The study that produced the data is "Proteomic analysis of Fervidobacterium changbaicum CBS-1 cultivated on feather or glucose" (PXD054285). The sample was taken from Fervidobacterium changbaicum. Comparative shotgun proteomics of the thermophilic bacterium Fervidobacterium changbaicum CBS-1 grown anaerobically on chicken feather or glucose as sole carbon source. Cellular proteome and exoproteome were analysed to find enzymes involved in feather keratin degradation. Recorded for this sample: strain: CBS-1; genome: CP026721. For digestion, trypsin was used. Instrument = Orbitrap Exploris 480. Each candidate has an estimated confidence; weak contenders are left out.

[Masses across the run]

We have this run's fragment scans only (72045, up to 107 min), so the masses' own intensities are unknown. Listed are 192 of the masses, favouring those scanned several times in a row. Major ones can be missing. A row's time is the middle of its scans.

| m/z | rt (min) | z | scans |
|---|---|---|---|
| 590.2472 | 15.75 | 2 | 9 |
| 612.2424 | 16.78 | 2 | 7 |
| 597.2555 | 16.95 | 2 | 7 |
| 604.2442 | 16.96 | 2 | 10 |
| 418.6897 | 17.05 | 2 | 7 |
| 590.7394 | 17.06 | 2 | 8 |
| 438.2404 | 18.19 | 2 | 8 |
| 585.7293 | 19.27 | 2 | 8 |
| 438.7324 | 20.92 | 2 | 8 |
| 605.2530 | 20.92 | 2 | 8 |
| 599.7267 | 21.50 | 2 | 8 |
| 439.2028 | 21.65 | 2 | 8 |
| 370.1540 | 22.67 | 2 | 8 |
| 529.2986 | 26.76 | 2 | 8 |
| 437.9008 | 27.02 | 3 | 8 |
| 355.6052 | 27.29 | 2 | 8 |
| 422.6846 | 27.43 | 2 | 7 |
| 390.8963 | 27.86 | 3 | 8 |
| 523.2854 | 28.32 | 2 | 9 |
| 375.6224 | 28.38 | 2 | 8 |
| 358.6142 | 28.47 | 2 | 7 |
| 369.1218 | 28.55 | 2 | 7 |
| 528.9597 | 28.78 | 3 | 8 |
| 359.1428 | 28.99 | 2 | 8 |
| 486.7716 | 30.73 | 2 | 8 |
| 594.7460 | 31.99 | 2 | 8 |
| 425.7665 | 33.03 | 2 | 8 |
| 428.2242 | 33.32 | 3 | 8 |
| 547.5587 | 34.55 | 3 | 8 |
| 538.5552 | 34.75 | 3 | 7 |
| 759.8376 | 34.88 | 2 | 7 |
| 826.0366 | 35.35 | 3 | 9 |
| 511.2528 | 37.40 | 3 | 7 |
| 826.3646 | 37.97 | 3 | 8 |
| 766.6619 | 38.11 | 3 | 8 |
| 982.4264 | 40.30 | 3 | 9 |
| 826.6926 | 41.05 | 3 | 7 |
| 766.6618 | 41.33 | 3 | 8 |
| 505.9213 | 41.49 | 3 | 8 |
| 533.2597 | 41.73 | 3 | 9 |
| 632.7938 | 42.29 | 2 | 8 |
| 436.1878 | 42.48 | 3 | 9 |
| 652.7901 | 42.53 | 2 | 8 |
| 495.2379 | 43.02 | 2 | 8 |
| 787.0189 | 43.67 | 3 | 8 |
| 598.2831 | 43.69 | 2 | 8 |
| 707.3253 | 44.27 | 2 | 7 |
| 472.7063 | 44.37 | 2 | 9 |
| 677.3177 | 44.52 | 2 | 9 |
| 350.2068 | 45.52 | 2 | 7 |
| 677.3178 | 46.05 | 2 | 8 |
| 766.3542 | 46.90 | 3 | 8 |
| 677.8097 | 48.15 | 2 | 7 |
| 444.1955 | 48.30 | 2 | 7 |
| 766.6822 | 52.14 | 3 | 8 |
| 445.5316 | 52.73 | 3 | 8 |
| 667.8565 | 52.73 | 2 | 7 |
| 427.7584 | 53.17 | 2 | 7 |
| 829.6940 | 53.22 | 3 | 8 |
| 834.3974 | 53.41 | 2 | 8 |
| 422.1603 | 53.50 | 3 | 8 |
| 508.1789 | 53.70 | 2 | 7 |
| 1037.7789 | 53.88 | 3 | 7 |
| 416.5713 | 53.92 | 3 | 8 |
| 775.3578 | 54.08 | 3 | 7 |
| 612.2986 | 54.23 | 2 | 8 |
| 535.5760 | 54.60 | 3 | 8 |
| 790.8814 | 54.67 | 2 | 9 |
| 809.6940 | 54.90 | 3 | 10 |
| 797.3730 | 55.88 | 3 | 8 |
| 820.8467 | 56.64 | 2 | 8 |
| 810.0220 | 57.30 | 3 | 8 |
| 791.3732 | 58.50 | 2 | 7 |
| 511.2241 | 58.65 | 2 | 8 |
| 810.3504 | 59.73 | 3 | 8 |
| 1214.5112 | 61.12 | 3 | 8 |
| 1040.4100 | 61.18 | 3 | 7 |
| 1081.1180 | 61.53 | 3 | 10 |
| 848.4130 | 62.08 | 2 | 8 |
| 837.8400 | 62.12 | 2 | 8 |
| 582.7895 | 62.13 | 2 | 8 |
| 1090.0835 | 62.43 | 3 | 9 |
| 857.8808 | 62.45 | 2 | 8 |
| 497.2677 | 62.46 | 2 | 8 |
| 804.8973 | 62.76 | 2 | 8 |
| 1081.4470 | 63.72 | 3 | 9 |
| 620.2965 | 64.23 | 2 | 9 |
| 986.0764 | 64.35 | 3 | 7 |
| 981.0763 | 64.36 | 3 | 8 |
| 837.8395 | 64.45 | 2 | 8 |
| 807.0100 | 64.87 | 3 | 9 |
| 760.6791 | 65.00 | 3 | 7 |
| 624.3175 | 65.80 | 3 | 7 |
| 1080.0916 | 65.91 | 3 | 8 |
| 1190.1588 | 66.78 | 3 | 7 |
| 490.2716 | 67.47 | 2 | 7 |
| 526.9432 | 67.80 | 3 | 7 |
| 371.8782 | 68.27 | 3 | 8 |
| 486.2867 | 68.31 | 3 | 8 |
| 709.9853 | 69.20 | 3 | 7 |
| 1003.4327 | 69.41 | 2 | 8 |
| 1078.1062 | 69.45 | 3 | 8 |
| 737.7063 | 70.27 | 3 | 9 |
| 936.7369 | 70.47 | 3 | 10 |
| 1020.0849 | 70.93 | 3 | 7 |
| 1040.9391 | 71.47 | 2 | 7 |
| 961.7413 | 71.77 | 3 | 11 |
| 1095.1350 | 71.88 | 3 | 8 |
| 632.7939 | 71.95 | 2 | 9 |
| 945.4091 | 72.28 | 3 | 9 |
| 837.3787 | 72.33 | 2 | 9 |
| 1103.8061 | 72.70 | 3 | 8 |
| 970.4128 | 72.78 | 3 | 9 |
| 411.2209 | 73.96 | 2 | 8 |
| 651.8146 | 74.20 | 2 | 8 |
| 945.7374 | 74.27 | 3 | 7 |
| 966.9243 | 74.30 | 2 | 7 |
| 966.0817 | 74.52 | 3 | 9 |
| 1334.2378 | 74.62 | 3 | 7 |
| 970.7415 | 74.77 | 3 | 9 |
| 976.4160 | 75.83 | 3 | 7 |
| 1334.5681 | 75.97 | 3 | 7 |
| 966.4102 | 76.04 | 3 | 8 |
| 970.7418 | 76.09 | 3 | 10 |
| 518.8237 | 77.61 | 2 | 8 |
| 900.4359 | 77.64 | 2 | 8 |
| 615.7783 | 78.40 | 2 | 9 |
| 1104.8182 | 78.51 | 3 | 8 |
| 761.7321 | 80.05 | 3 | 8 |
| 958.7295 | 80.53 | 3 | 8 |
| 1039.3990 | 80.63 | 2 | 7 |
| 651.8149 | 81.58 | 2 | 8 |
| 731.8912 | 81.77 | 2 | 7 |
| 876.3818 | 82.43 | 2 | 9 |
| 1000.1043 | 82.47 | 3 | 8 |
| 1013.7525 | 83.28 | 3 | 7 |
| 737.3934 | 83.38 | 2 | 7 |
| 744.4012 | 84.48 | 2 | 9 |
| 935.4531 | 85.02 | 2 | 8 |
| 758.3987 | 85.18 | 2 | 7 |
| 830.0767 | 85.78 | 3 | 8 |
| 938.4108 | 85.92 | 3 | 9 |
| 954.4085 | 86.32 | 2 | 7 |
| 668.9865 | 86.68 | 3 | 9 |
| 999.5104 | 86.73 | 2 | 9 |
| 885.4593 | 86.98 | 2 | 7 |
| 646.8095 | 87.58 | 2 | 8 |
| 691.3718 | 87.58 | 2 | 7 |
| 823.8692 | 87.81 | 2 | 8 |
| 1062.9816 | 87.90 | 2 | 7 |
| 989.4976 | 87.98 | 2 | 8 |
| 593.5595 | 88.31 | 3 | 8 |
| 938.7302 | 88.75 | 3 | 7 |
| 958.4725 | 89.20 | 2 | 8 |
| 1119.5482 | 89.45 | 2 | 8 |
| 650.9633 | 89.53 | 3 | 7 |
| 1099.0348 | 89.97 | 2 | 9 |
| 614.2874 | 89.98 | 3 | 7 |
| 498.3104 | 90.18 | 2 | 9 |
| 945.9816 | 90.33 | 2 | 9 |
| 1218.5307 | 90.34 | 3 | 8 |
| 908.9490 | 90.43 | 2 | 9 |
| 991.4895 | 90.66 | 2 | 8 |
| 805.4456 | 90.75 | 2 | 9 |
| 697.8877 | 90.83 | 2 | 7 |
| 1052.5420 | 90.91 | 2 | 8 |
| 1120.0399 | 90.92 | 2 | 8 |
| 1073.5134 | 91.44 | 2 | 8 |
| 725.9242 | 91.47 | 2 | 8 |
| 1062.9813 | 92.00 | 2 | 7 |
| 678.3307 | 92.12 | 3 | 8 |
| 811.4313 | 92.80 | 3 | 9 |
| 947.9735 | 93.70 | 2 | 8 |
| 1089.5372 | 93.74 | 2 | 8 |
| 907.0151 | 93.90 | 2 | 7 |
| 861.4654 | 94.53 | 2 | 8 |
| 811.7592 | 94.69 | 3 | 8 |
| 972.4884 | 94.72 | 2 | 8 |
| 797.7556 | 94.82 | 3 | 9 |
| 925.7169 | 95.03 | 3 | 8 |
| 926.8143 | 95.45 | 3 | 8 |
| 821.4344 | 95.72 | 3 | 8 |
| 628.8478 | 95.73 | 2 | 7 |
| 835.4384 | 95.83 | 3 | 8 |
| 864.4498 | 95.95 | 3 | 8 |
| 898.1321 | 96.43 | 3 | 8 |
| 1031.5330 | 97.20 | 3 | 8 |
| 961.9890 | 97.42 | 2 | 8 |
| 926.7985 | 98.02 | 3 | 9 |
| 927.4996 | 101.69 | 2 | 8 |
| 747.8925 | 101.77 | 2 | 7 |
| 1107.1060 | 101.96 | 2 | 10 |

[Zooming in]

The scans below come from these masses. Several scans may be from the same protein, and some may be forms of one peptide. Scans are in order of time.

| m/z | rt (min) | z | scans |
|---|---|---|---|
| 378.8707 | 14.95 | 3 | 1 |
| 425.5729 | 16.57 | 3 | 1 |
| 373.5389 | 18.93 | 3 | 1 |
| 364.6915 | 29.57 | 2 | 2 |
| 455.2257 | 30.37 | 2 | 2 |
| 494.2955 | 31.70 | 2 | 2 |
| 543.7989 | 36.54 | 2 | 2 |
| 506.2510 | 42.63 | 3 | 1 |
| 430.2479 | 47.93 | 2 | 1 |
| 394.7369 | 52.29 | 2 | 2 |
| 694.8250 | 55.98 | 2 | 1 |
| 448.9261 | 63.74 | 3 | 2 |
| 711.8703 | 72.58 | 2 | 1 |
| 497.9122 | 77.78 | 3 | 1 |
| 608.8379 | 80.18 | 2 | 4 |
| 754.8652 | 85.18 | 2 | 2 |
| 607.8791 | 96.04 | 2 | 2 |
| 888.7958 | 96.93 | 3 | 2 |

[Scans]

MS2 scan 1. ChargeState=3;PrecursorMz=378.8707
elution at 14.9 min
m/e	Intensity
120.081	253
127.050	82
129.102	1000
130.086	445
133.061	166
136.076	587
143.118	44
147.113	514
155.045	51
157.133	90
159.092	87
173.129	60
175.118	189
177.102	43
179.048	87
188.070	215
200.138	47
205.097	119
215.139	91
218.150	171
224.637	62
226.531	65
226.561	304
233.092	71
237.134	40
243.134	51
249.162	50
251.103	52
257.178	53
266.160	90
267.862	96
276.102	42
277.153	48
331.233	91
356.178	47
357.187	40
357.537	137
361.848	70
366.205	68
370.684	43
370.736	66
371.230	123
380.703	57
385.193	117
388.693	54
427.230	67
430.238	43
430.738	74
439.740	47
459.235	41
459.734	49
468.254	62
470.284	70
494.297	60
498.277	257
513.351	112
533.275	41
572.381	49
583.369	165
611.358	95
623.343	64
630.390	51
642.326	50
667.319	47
Assigned peaks: y1+ +K 147.11; y2+ +A 218.15; y3+ +L 331.23; y4+ +Y 494.30; y5+ +E 623.34; y6++ +H 380.70; y7++ +V 430.24; b7++ 459.24; y1-H2O+ 129.10; y1-NH3+ 130.09; y2-H2O+ 200.14; prec-CH4SO+++ 357.54; immonium Y 136.08
Best candidate: M[Oxidation]KVHEYLAK - 99%
Protein: Succinate--CoA ligase (CBS1_09670, A0ABX5QU26)

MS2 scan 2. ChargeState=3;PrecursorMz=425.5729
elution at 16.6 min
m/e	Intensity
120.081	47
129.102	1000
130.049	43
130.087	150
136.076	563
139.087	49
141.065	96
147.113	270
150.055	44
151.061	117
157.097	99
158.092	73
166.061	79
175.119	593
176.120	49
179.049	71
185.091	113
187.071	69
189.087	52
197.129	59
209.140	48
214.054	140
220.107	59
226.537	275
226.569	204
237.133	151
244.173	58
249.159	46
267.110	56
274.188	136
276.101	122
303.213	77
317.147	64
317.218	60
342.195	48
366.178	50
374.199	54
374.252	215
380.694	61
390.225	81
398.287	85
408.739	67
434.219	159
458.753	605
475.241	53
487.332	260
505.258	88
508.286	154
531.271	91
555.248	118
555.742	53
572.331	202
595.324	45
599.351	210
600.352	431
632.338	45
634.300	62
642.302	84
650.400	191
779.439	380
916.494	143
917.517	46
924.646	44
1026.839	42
Assigned peaks: y1+ +R 175.12; y2+ +K 303.21; y3+ +A 374.25; y4+ +L 487.33; y4++ 244.17; y5+ +Y 650.40; y6+ +E 779.44; y6++ 390.23; y7+ +H 916.49; y7++ 458.75; y8++ +V 508.29; y9++ +K 572.33; y1-NH3+ 158.09; internal VHE 366.18; immonium Y 136.08
Best candidate: MKVHEYLAKR - 99%
Protein: Succinate--CoA ligase (CBS1_09670, A0ABX5QU26)

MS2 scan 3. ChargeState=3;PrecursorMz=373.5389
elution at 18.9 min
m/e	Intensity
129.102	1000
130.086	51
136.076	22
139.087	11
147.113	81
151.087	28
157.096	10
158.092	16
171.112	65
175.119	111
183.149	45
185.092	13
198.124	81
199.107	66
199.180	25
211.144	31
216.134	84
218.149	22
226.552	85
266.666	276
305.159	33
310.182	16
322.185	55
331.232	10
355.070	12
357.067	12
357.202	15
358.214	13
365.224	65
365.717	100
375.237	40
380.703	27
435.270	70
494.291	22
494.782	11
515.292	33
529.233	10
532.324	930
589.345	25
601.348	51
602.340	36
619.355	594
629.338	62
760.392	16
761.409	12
Compared with scan 1, this peptide measures about 16.00 Da lighter. Recurring here: that scan's y1+, y2+, y3+, y4+ and y6++.
Assigned peaks: y1+ +K 147.11; y2+ +A 218.15; y3+ +L 331.23; y4+ +Y 494.29; y6+ +HE 760.39; y6++ 380.70; y1-H2O+ 129.10; y1-NH3+ 130.09; immonium Y 136.08
Best candidate: MKVHEYLAK - 90%
Protein: Succinate--CoA ligase (CBS1_09670, A0ABX5QU26)

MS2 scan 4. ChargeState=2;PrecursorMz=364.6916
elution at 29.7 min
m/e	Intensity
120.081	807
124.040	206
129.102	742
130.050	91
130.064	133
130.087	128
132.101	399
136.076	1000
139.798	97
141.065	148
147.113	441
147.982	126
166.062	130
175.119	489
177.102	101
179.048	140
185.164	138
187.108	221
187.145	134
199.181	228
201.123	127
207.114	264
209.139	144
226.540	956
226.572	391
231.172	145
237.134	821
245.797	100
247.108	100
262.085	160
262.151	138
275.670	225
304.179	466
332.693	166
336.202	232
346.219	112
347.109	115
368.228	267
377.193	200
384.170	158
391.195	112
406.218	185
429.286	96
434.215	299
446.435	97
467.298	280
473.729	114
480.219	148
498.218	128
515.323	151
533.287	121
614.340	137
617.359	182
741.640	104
Assigned peaks: y1+ +L 132.10; y2+ +V 231.17; y3+ +H 368.23; y4+ +V 467.30; y5+ +M[Oxidation] 614.34; b3+ +GGM[Oxidation] 262.09; b5+ +VH 498.22; b5-CH4SO+ 434.22; b6-CH4SO+ 533.29; prec-CH4SO++ 332.69
Best candidate: GGM[Oxidation]VHVL - 80%; else another sequence or form - 20%
Protein: Succinate--CoA ligase (CBS1_09670, A0ABX5QU26), if the peptide is right

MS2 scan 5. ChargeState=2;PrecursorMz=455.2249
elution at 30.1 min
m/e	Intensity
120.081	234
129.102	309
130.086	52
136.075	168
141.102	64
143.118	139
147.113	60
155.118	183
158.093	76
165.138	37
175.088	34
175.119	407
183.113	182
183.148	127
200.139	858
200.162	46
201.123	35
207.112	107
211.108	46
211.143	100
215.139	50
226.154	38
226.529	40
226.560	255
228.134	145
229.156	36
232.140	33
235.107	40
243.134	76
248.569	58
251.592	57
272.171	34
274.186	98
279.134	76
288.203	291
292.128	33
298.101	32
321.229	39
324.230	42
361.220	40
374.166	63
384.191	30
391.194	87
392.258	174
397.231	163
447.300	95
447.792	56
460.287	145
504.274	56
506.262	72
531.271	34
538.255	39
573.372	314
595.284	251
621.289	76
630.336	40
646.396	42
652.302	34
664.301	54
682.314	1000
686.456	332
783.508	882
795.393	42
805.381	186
Assigned peaks: y1+ +R 175.12; y3+ +SE 391.19; y4+ +F 538.26; y5+ +G 595.28; y6+ +S 682.31; y7+ +L 795.39; b2+ +NL 228.13; y1-NH3+ 158.09; y3-NH3+ 374.17; y6-H2O+ 664.30; b2-NH3+ 211.11; a2+ 200.14; internal SGF 292.13; immonium F 120.08
Best candidate: NLSGFSER - 99%
Protein: Succinate--CoA ligase (CBS1_09670, A0ABX5QU26)

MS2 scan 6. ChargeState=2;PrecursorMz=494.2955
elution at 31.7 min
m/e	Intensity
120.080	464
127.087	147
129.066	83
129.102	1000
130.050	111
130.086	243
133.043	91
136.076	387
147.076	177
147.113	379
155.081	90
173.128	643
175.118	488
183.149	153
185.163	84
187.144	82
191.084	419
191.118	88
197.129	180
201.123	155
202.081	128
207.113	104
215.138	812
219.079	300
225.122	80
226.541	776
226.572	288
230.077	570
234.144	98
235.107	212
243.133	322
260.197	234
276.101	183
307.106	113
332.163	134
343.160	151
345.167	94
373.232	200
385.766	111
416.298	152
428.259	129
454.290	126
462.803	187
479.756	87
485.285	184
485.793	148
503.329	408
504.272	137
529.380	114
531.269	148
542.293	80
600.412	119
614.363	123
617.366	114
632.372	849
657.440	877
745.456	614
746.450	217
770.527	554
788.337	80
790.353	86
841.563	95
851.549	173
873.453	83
Assigned peaks: y1+ +K 147.11; y3+ +LR 416.30; y4+ +S 503.33; y5+ +E 632.37; y6+ +I 745.46; y6++ 373.23; b2+ +EL 243.13; y1-H2O+ 129.10; y1-NH3+ 130.09; y5-H2O+ 614.36; b2-H2O+ 225.12; a2+ 215.14; prec-H2O++ 485.29
Best candidate: ELIESLRK - 90%
Protein: Succinate--CoA ligase (CBS1_09670, A0ABX5QU26)

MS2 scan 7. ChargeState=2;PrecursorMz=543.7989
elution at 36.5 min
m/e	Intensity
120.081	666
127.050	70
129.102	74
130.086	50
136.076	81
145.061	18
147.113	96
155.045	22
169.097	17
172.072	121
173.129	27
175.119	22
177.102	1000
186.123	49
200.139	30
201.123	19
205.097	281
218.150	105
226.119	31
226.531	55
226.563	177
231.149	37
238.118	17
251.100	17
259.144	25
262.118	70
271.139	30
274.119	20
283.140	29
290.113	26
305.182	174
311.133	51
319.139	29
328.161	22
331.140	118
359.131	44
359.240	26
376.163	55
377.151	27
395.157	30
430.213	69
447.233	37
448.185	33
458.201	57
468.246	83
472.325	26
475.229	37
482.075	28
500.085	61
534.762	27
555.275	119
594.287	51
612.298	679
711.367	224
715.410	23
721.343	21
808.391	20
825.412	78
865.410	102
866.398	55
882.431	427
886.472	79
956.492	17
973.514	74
Assigned peaks: y1+ +R 175.12; y3+ +LA 359.24; y4+ +L 472.33; y6+ +NE 715.41; y8+ +GN 886.47; y9+ +S 973.51; b2+ +LS 201.12; a2+ 173.13
Best candidate: LSGNNELLAR - 90%
Protein: Succinate--CoA ligase (CBS1_09670, A0ABX5QU26)

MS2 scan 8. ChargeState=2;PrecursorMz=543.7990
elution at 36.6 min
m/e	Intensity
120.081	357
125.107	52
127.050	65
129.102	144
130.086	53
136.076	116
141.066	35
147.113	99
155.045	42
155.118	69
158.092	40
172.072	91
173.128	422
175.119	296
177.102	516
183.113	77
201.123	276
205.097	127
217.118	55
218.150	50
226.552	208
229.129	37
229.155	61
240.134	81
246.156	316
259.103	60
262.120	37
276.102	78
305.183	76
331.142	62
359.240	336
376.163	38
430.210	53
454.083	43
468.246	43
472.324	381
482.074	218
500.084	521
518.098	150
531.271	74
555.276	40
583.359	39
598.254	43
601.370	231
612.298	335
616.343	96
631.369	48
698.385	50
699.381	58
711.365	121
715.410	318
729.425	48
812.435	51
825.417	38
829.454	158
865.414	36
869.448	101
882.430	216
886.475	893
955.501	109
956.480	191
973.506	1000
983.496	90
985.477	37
Same precursor as scan 7 and at about the same time. Shared peaks include scan 7's b2+, y1+, y3+, y4+, y6+, y8+ and y9+.
Assigned peaks: y1+ +R 175.12; y2+ +A 246.16; y3+ +L 359.24; y4+ +L 472.32; y5+ +E 601.37; y6+ +N 715.41; y7+ +N 829.45; y8+ +G 886.48; y9+ +S 973.51; b2+ +LS 201.12; y1-NH3+ 158.09; y2-NH3+ 229.13; y5-H2O+ 583.36; y6-NH3+ 698.39; y8-NH3+ 869.45; y9-H2O+ 955.50; y9-NH3+ 956.48; b2-H2O+ 183.11; b3-H2O+ 240.13; a2+ 173.13; internal GN 172.07; internal SGN 259.10
Best candidate: LSGNNELLAR - 99%
Protein: Succinate--CoA ligase (CBS1_09670, A0ABX5QU26)

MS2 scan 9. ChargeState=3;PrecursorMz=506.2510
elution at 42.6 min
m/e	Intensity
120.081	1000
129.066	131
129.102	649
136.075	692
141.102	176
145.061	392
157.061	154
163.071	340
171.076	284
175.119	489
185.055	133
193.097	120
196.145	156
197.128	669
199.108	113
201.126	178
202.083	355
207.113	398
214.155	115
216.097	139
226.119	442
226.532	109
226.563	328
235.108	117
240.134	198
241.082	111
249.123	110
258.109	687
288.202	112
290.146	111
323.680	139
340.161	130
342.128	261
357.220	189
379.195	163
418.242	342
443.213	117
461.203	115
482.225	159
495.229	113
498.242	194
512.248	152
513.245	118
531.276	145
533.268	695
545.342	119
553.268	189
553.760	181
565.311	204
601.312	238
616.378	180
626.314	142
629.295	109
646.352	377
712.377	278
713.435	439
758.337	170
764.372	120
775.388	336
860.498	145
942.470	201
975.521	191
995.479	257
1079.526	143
Assigned peaks: y4+ 545.34; y5+ +A 616.38; y6+ +P 713.44; y6++ 357.22; y7+ +F 860.50; y8+ +D 975.52; y10++ +PE 601.31; b2+ +SN 202.08; y1-H2O+ 129.10; b2-NH3+ 185.06; immonium F 120.08
Best candidate: SNNPEDFPAELRK - 99%
Protein: Succinate--CoA ligase (CBS1_09670, A0ABX5QU26)

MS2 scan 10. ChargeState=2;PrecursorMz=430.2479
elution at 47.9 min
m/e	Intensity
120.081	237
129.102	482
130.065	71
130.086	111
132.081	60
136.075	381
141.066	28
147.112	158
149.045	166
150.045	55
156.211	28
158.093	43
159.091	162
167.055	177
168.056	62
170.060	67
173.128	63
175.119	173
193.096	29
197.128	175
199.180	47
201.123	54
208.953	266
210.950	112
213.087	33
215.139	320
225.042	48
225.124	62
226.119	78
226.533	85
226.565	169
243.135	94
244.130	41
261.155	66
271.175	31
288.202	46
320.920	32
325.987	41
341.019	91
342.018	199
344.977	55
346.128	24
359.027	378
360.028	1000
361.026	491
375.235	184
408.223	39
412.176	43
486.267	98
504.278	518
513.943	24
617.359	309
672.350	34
Relative to scan 6, this peptide measures about 128.10 Da lighter. Shared peaks include that scan's b2+. Shifted by that mass: scan 6's y3+ to 288.20 (y2+ here), y4+ to 375.24 (y3+ here), y5+ to 504.28 (y4+ here), y6+ to 617.36 (y5+ here).
Assigned peaks: y1+ +R 175.12; y2+ +L 288.20; y3+ +S 375.24; y4+ +E 504.28; y5+ +I 617.36; b2+ +EL 243.14; y1-NH3+ 158.09; y2-NH3+ 271.18; y4-H2O+ 486.27; y4-NH3++ 244.13; b2-H2O+ 225.12; a2+ 215.14
Best candidate: ELIESLR - 85%; else another sequence or form - 15%
Protein: Succinate--CoA ligase (CBS1_09670, A0ABX5QU26)

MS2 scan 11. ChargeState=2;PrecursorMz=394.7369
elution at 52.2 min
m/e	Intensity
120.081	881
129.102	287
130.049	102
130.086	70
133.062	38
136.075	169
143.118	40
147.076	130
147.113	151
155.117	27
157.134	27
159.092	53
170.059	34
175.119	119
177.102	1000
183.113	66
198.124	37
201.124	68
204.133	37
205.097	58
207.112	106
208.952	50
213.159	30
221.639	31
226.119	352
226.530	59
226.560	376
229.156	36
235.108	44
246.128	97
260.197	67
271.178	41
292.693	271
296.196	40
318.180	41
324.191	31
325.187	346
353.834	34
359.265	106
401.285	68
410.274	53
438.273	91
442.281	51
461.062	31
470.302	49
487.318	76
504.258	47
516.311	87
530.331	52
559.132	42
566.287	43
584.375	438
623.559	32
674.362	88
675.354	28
Assigned peaks: y1+ +K 147.11; y2+ +L 260.20; y3+ +V 359.27; y4+ +Q 487.32; y5+ +P 584.38; y5++ 292.69; b2+ +GF 205.10; y1-H2O+ 129.10; y1-NH3+ 130.09; y4-NH3+ 470.30; a2+ 177.10; internal PQ-CO 198.12; internal VL 213.16; internal PQ 226.12; internal PQV 325.19; internal PQVL 438.27; immonium F 120.08
Best candidate: GFPQVLK - 98%
Protein: Succinate--CoA ligase (CBS1_09670, A0ABX5QU26)

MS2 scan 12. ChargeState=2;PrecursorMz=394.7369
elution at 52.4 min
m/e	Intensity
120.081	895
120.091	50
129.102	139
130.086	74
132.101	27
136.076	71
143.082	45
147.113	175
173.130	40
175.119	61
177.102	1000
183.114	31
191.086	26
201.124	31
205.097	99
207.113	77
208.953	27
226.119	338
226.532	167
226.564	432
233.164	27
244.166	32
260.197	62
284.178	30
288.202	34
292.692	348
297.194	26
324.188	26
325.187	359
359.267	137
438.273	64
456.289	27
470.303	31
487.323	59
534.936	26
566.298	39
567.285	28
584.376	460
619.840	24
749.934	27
Same precursor as scan 11 and at about the same time. Recurring here: that scan's b2+, y1+, y2+, y3+, y4+, y5+ and y5++.
Assigned peaks: y1+ +K 147.11; y2+ +L 260.20; y3+ +V 359.27; y4+ +Q 487.32; y4++ 244.17; y5+ +P 584.38; y5++ 292.69; b2+ +GF 205.10; y1-H2O+ 129.10; y1-NH3+ 130.09; y5-NH3++ 284.18; a2+ 177.10; internal PQ 226.12; internal PQV 325.19; internal PQVL 438.27; immonium F 120.08
Best candidate: GFPQVLK - 98%
Protein: Succinate--CoA ligase (CBS1_09670, A0ABX5QU26)

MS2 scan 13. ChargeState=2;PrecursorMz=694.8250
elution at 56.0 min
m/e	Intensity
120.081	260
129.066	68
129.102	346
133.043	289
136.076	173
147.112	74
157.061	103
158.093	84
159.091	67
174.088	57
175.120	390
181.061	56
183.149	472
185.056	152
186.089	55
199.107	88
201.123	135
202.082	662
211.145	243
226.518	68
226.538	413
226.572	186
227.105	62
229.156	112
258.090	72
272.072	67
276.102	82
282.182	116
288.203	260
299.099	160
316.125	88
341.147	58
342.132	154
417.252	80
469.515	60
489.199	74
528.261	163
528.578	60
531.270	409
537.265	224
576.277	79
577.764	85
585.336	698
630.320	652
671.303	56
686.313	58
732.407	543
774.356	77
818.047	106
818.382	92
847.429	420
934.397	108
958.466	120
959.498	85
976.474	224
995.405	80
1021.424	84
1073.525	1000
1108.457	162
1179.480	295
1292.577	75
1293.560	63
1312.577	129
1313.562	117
Compared with scan 9, the neutral mass is about 128.10 Da lighter. Recurring here: that scan's b2+. Moved by the same mass, divided by the ion's charge: scan 9's y6+ to 585.34 (y5+ here), y7+ to 732.41 (y6+ here), y8+ to 847.43 (y7+ here), y10++ to 537.27 (y9++ here).
Assigned peaks: y1+ +R 175.12; y2+ +L 288.20; y5+ +PAE 585.34; y6+ +F 732.41; y7+ +D 847.43; y8+ +E 976.47; y9+ +P 1073.53; y9++ 537.27; b2+ +SN 202.08; b3+ +N 316.13; y1-NH3+ 158.09; y8-H2O+ 958.47; y9-H2O++ 528.26; b2-NH3+ 185.06; b3-NH3+ 299.10; a2+ 174.09; prec-NH3++ 686.31; internal NPE 341.15; internal PED 342.13; internal PEDF 489.20; immonium F 120.08
Best candidate: SNNPEDFPAELR - 99%
Protein: Succinate--CoA ligase (CBS1_09670, A0ABX5QU26)

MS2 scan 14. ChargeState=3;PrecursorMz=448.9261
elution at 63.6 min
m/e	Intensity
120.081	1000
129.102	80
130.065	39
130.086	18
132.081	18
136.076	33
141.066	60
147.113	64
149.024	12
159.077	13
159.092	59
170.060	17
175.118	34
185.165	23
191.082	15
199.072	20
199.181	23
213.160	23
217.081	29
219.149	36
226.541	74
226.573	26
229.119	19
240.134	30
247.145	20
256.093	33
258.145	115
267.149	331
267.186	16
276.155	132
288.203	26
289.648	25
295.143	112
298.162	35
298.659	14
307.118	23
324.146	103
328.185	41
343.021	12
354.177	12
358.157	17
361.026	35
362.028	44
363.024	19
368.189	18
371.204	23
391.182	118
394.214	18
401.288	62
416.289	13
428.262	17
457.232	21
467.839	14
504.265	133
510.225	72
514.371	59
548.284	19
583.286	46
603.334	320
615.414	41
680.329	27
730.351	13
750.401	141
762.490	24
Assigned peaks: y1+ +R 175.12; y2+ +I 288.20; y3+ +L 401.29; y4+ +L 514.37; y5+ +T 615.41; y6+ +F 762.49; b3+ +KQN 371.20; b5+ +PD 583.29; b6+ +F 730.35; b2-NH3+ 240.13; b2-H2O++ 120.08; b3-NH3+ 354.18
Best candidate: KQNPDFTLLIR - 99%
Protein: Succinate--CoA ligase (CBS1_09670, A0ABX5QU26)

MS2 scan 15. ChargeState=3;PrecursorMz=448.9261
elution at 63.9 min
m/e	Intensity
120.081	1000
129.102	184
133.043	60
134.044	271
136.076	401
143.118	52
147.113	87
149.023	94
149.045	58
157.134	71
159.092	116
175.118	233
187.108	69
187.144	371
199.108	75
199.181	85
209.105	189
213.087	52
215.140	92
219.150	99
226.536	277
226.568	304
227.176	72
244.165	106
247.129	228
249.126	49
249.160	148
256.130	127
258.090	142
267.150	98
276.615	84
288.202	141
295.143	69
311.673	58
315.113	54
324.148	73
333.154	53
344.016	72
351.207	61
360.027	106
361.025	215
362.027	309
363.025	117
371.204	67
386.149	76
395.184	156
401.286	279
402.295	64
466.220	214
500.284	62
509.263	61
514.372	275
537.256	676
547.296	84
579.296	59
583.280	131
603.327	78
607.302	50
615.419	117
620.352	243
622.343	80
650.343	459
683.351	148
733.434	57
The same precursor as scan 14 and at about the same time. Shared peaks include scan 14's b3+, b5+, y1+, y2+, y3+, y4+ and y5+.
Assigned peaks: y1+ +R 175.12; y2+ +I 288.20; y3+ +L 401.29; y4+ +L 514.37; y5+ +T 615.42; b3+ +KQN 371.20; b5+ +PD 583.28; b2-H2O++ 120.08
Best candidate: KQNPDFTLLIR - 99%
Protein: Succinate--CoA ligase (CBS1_09670, A0ABX5QU26)

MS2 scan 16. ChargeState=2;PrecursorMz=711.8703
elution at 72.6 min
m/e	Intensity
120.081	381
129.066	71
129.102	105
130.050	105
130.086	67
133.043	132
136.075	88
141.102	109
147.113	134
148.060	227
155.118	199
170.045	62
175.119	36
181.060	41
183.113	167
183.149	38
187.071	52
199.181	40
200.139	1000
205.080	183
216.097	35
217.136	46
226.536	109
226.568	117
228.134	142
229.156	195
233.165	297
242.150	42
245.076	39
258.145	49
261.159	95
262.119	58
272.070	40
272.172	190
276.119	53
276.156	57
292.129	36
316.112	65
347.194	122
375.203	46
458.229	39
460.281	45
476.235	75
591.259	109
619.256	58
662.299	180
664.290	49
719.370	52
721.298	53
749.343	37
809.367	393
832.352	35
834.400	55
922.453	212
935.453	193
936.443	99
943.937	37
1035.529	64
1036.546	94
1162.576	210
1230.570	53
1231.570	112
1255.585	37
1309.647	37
Assigned peaks: y1+ +K 147.11; y4+ +EIA 460.28; y6+ +C[Carbamidomethyl]V 719.37; y7+ +D 834.40; y8+ +T 935.45; y11+ +GGI 1162.58; y12+ +F 1309.65; b2+ +IF 261.16; b4+ +GG 375.20; y1-H2O+ 129.10; y1-NH3+ 130.09; y2-H2O+ 200.14; a2+ 233.17; internal GGI 228.13; internal FGG 262.12; immonium F 120.08; immonium C(cam) 133.04
Best candidate: IFGGITDC[Carbamidomethyl]VEIAK - 99%
Protein: Succinate--CoA ligase (CBS1_09670, A0ABX5QU26)

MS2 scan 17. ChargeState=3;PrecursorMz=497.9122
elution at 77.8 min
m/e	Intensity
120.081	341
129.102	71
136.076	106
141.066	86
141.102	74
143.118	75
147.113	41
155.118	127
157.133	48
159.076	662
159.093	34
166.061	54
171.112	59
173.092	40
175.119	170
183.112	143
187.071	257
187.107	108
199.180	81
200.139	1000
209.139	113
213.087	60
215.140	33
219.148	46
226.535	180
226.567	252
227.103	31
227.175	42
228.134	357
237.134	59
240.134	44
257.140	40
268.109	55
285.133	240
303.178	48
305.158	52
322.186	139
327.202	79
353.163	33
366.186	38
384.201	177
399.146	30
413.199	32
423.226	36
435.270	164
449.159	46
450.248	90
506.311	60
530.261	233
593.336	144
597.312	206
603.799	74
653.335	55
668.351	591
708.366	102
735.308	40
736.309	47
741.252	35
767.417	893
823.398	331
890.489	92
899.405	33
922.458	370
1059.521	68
Assigned peaks: y1+ +R 175.12; y2+ +F 322.19; y3+ +L 435.27; y4+ +A 506.31; y5+ +S 593.34; y6+ +D 708.37; y7+ +D 823.40; y8+ +V 922.46; y9+ +H 1059.52; y9++ 530.26; y10++ +F 603.80; y11++ +V 653.34; b2+ +DA 187.07; b8+ 899.41; y2-NH3+ 305.16; a2+ 159.08; internal VFH 384.20; immonium F 120.08
Best candidate: DAVFHVDDSALFR - 99%
Protein: Succinate--CoA ligase (CBS1_09670, A0ABX5QU26)

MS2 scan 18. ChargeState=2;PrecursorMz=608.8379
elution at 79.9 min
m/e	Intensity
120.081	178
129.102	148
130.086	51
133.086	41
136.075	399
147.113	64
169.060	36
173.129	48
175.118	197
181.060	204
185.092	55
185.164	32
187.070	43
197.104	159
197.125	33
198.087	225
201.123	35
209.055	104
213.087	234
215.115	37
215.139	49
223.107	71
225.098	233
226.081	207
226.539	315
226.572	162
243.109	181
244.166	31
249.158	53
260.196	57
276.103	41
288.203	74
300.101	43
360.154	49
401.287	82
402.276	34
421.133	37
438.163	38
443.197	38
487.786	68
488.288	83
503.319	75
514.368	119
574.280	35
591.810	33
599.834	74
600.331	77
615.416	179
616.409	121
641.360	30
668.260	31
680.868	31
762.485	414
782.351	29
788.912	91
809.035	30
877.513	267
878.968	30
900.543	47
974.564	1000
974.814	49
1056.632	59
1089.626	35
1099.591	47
Against scan 14, this peptide measures about 128.10 Da lighter. Shared peaks include scan 14's y1+, y2+, y3+, y4+, y5+ and y6+. Moved by the same mass: that scan's b3+ to 243.11 (b2+ here).
Assigned peaks: y1+ +R 175.12; y2+ +I 288.20; y3+ +L 401.29; y4+ +L 514.37; y5+ +T 615.42; y6+ +F 762.49; y7+ +D 877.51; y8+ +P 974.56; y8++ 487.79; b2+ +QN 243.11; b2-H2O+ 225.10; b2-NH3+ 226.08; b4-NH3+ 438.16; a2+ 215.12; prec-H2O++ 599.83; internal PD-CO 185.09; internal PD 213.09; internal TL 215.14; internal PDF 360.15; immonium F 120.08; y8++ isotope 488.29; prec-H2O++ isotope 600.33
Best candidate: QNPDFTLLIR - 99%
Protein: Succinate--CoA ligase (CBS1_09670, A0ABX5QU26)

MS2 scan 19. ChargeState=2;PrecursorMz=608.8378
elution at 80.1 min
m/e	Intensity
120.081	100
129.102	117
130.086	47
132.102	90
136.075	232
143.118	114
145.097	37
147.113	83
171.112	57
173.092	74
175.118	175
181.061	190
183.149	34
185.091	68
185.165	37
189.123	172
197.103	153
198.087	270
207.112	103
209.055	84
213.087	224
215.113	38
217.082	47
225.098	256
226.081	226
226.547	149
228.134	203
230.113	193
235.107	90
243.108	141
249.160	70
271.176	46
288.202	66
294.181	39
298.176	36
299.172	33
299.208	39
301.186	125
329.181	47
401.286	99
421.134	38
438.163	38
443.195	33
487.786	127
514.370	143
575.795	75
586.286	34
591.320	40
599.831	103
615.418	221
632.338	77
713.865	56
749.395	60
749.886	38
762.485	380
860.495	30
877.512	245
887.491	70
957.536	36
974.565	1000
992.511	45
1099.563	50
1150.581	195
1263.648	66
The same precursor as scan 18 and at about the same time. Shared peaks include that scan's y2+, y3+, y4+, y5+, y6+, y7+, y8+ and y8++.
Assigned peaks: y1+ +R 175.12; y2+ +I 288.20; y3+ +L 401.29; y4+ +L 514.37; y5+ +T 615.42; y6+ +F 762.49; y7+ +D 877.51; y8+ +P 974.57; y8++ 487.79; b2+ +QN 243.11; y2-NH3+ 271.18; y5-H2O++ 299.21; y8-NH3+ 957.54; b2-H2O+ 225.10; b2-NH3+ 226.08; b4-NH3+ 438.16; a2+ 215.11; prec-H2O++ 599.83; internal PD-CO 185.09; internal PD 213.09; immonium F 120.08
Best candidate: QNPDFTLLIR - 99%
Protein: Succinate--CoA ligase (CBS1_09670, A0ABX5QU26)

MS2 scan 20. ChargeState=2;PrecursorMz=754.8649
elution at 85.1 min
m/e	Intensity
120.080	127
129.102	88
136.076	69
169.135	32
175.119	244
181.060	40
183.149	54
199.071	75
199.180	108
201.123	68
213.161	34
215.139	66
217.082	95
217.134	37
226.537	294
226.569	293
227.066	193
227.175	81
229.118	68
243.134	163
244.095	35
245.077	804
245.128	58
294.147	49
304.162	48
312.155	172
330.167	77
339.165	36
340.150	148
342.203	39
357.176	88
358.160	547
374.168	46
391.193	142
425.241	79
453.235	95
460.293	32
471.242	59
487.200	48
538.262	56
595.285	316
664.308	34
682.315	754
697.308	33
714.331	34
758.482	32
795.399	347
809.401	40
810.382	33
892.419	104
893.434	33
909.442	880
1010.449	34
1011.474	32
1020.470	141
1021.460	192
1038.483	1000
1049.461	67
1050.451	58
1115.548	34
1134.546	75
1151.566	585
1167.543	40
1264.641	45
Compared with scan 5, the neutral mass is about 599.28 Da heavier. Shared peaks include scan 5's y1+, y3+, y4+, y5+, y6+ and y7+.
Assigned peaks: y1+ +R 175.12; y2+ +E 304.16; y3+ +S 391.19; y4+ +F 538.26; y5+ +G 595.29; y6+ +S 682.32; y7+ +L 795.40; y8+ +N 909.44; y9+ +E 1038.48; y10+ +L 1151.57; y11+ +I 1264.64; b2+ +ED 245.08; b3+ +I 358.16; b4+ +L 471.24; b6+ +EN 714.33; y3-NH3+ 374.17; y6-H2O+ 664.31; y8-NH3+ 892.42; y9-H2O+ 1020.47; y9-NH3+ 1021.46; y10-NH3+ 1134.55; b2-H2O+ 227.07; b3-H2O+ 340.15; b4-H2O+ 453.24; b6-NH3+ 697.31; b7-H2O+ 809.40; b7-NH3+ 810.38; a2+ 217.08; a3+ 330.17; internal IL-CO 199.18; internal LS 201.12; internal LE-CO 215.14; internal IL 227.18; internal DI 229.12; internal LE 243.13; internal EN 244.10; internal LEN-H2O 339.17; internal DIL 342.20; internal LEN 357.18; immonium F 120.08
Best candidate: EDILENLSGFSER - 99%
Protein: Succinate--CoA ligase (CBS1_09670, A0ABX5QU26)

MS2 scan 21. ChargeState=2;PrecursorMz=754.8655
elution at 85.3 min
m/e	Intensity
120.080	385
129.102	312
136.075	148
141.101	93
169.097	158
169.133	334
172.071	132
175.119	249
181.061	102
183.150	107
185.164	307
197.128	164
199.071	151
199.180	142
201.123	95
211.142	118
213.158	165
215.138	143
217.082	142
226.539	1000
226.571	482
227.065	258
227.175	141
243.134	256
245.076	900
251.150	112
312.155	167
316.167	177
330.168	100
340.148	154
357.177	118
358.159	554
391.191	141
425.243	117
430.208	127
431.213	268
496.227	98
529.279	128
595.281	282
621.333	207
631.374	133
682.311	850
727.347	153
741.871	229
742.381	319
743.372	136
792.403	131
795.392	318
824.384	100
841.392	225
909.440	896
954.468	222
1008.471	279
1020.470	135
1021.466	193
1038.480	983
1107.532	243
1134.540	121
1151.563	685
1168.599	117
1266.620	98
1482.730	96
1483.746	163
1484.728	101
Same precursor as scan 20 and at about the same time. The peaks in common include scan 20's y1+, y3+, y5+, y6+, y7+, y8+, y9+ and y10+.
Assigned peaks: y1+ +R 175.12; y3+ +SE 391.19; y5+ +GF 595.28; y6+ +S 682.31; y7+ +L 795.39; y8+ +N 909.44; y9+ +E 1038.48; y10+ +L 1151.56; b2+ +ED 245.08; b3+ +I 358.16; y9-H2O+ 1020.47; y10-NH3+ 1134.54; b2-H2O+ 227.07; b3-H2O+ 340.15; a2+ 217.08; a3+ 330.17; internal IL-CO 199.18; internal LS 201.12; internal LE-CO 215.14; internal IL 227.18; internal LE 243.13; internal LEN 357.18; immonium F 120.08
Best candidate: EDILENLSGFSER - 99%
Protein: Succinate--CoA ligase (CBS1_09670, A0ABX5QU26)

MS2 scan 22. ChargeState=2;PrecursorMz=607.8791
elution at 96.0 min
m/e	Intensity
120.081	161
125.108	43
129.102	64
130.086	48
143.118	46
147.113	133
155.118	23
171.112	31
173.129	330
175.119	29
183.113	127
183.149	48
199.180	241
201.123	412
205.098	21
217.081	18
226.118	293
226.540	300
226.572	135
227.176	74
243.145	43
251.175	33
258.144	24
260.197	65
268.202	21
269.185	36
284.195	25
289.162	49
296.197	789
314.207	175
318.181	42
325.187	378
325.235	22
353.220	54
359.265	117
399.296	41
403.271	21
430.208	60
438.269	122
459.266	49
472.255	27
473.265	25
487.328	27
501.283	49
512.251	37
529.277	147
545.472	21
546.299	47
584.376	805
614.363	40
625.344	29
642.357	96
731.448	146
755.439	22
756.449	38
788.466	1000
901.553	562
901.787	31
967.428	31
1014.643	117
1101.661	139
Compared with scan 11, the neutral mass is about 426.28 Da heavier. Recurring here: that scan's y1+, y2+, y3+, y4+ and y5+.
Assigned peaks: y1+ +K 147.11; y2+ +L 260.20; y3+ +V 359.27; y4+ +Q 487.33; y5+ +P 584.38; y6+ +F 731.45; y7+ +G 788.47; y8+ +L 901.55; y9+ +L 1014.64; y10+ +S 1101.66; b2+ +LS 201.12; b3+ +L 314.21; y1-H2O+ 129.10; y1-NH3+ 130.09; b2-H2O+ 183.11; b3-H2O+ 296.20; a2+ 173.13; internal LG-CO 143.12; internal LG 171.11; internal LL-CO 199.18; internal GF 205.10; internal PQ 226.12; internal LL 227.18; internal LLG 284.20; internal LGF 318.18; internal PQV 325.19; internal GFPQ 430.21; internal PQVL 438.27; internal FPQV 472.26; immonium F 120.08
Best candidate: LSLLGFPQVLK - 99%
Protein: Succinate--CoA ligase (CBS1_09670, A0ABX5QU26)

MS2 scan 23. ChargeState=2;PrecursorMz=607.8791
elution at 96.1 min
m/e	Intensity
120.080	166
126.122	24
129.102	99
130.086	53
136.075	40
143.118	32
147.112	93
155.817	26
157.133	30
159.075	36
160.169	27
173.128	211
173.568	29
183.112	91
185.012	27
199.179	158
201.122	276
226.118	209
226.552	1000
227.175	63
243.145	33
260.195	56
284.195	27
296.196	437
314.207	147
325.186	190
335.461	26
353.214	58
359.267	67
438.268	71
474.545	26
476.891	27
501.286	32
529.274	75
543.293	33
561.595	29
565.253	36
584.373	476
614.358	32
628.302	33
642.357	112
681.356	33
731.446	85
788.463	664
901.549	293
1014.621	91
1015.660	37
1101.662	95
The same precursor as scan 22 and at about the same time. The peaks in common include scan 22's y2+, y3+, y5+, y6+, y7+, y8+, y9+ and y10+.
Assigned peaks: y1+ +K 147.11; y2+ +L 260.20; y3+ +V 359.27; y5+ +PQ 584.37; y6+ +F 731.45; y7+ +G 788.46; y8+ +L 901.55; y9+ +L 1014.62; y10+ +S 1101.66; b2+ +LS 201.12; b3+ +L 314.21; y1-H2O+ 129.10; y1-NH3+ 130.09; b2-H2O+ 183.11; b3-H2O+ 296.20; a2+ 173.13; internal LL-CO 199.18; internal PQ 226.12; internal LL 227.18; internal LLG 284.20; internal PQV 325.19; internal PQVL 438.27; immonium F 120.08
Best candidate: LSLLGFPQVLK - 99%
Protein: Succinate--CoA ligase (CBS1_09670, A0ABX5QU26)

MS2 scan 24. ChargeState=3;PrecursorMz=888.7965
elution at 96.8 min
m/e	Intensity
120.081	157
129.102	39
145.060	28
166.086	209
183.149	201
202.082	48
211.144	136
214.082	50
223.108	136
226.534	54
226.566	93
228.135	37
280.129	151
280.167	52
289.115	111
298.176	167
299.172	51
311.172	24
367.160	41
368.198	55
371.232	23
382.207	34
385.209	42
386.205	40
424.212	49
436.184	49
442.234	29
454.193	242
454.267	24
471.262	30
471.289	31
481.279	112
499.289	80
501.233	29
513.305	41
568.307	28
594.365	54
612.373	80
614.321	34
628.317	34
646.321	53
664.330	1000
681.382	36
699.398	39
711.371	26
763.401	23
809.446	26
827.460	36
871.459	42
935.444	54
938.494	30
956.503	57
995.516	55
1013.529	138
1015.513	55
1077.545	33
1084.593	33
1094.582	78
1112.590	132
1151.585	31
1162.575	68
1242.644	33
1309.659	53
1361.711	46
Compared with scan 16, this peptide measures about 1241.64 Da heavier. The peaks in common include that scan's y8+, y11+ and y12+.
Assigned peaks: y8+ 935.44; y11+ +GGI 1162.58; y12+ +F 1309.66; b9+ 1015.51; b11+ +LN 1242.64; y1-H2O+ 129.10; y12-H2O++ 646.32; b2-NH3+ 211.14; immonium F 120.08
Best candidate: VKEITNC[Carbamidomethyl]AVLNIFGGITDC[Carbamidomethyl]VEIAK - 60%; else another sequence or form - 40%
Protein: Succinate--CoA ligase (CBS1_09670, A0ABX5QU26), if the peptide is right

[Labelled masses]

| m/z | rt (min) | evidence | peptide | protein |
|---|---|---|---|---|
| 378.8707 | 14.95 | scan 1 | M[Oxidation]KVHEYLAK | Succinate--CoA ligase (A0ABX5QU26) |
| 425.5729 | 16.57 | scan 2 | MKVHEYLAKR | Succinate--CoA ligase (A0ABX5QU26) |
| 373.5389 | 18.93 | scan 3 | MKVHEYLAK | Succinate--CoA ligase (A0ABX5QU26) |
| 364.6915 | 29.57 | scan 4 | GGM[Oxidation]VHVL (uncertain) | Succinate--CoA ligase (A0ABX5QU26), if the peptide is right |
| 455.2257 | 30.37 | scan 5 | NLSGFSER | Succinate--CoA ligase (A0ABX5QU26) |
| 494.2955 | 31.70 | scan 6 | ELIESLRK | Succinate--CoA ligase (A0ABX5QU26) |
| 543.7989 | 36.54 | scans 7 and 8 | LSGNNELLAR | Succinate--CoA ligase (A0ABX5QU26) |
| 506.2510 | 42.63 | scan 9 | SNNPEDFPAELRK | Succinate--CoA ligase (A0ABX5QU26) |
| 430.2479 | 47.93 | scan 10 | ELIESLR | Succinate--CoA ligase (A0ABX5QU26) |
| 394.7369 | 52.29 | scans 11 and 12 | GFPQVLK | Succinate--CoA ligase (A0ABX5QU26) |
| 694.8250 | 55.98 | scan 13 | SNNPEDFPAELR | Succinate--CoA ligase (A0ABX5QU26) |
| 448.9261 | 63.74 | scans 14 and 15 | KQNPDFTLLIR | Succinate--CoA ligase (A0ABX5QU26) |
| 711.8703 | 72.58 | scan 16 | IFGGITDC[Carbamidomethyl]VEIAK | Succinate--CoA ligase (A0ABX5QU26) |
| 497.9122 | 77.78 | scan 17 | DAVFHVDDSALFR | Succinate--CoA ligase (A0ABX5QU26) |
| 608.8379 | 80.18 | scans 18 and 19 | QNPDFTLLIR | Succinate--CoA ligase (A0ABX5QU26) |
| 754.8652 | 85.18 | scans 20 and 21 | EDILENLSGFSER | Succinate--CoA ligase (A0ABX5QU26) |
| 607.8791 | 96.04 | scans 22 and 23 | LSLLGFPQVLK | Succinate--CoA ligase (A0ABX5QU26) |
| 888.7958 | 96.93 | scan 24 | VKEITNC[Carbamidomethyl]AVLNIFGGITDC[Carbamidomethyl]VEIAK (uncertain) | Succinate--CoA ligase (A0ABX5QU26), if the peptide is right |

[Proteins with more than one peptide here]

- Scans 1, 2, 3, 5, 6, 7, 8, 9, 10, 11, 12, 13, 14, 15, 16, 17, 18, 19, 20, 21, 22 and 23: 15 peptides of Succinate--CoA ligase (CBS1_09670, A0ABX5QU26). These scans cover residues 1-10, 28-51, 145-157, 190-202, 280-292, 299-319 and 335-342 of its 351 residues. Scans 4 and 24 may belong here too.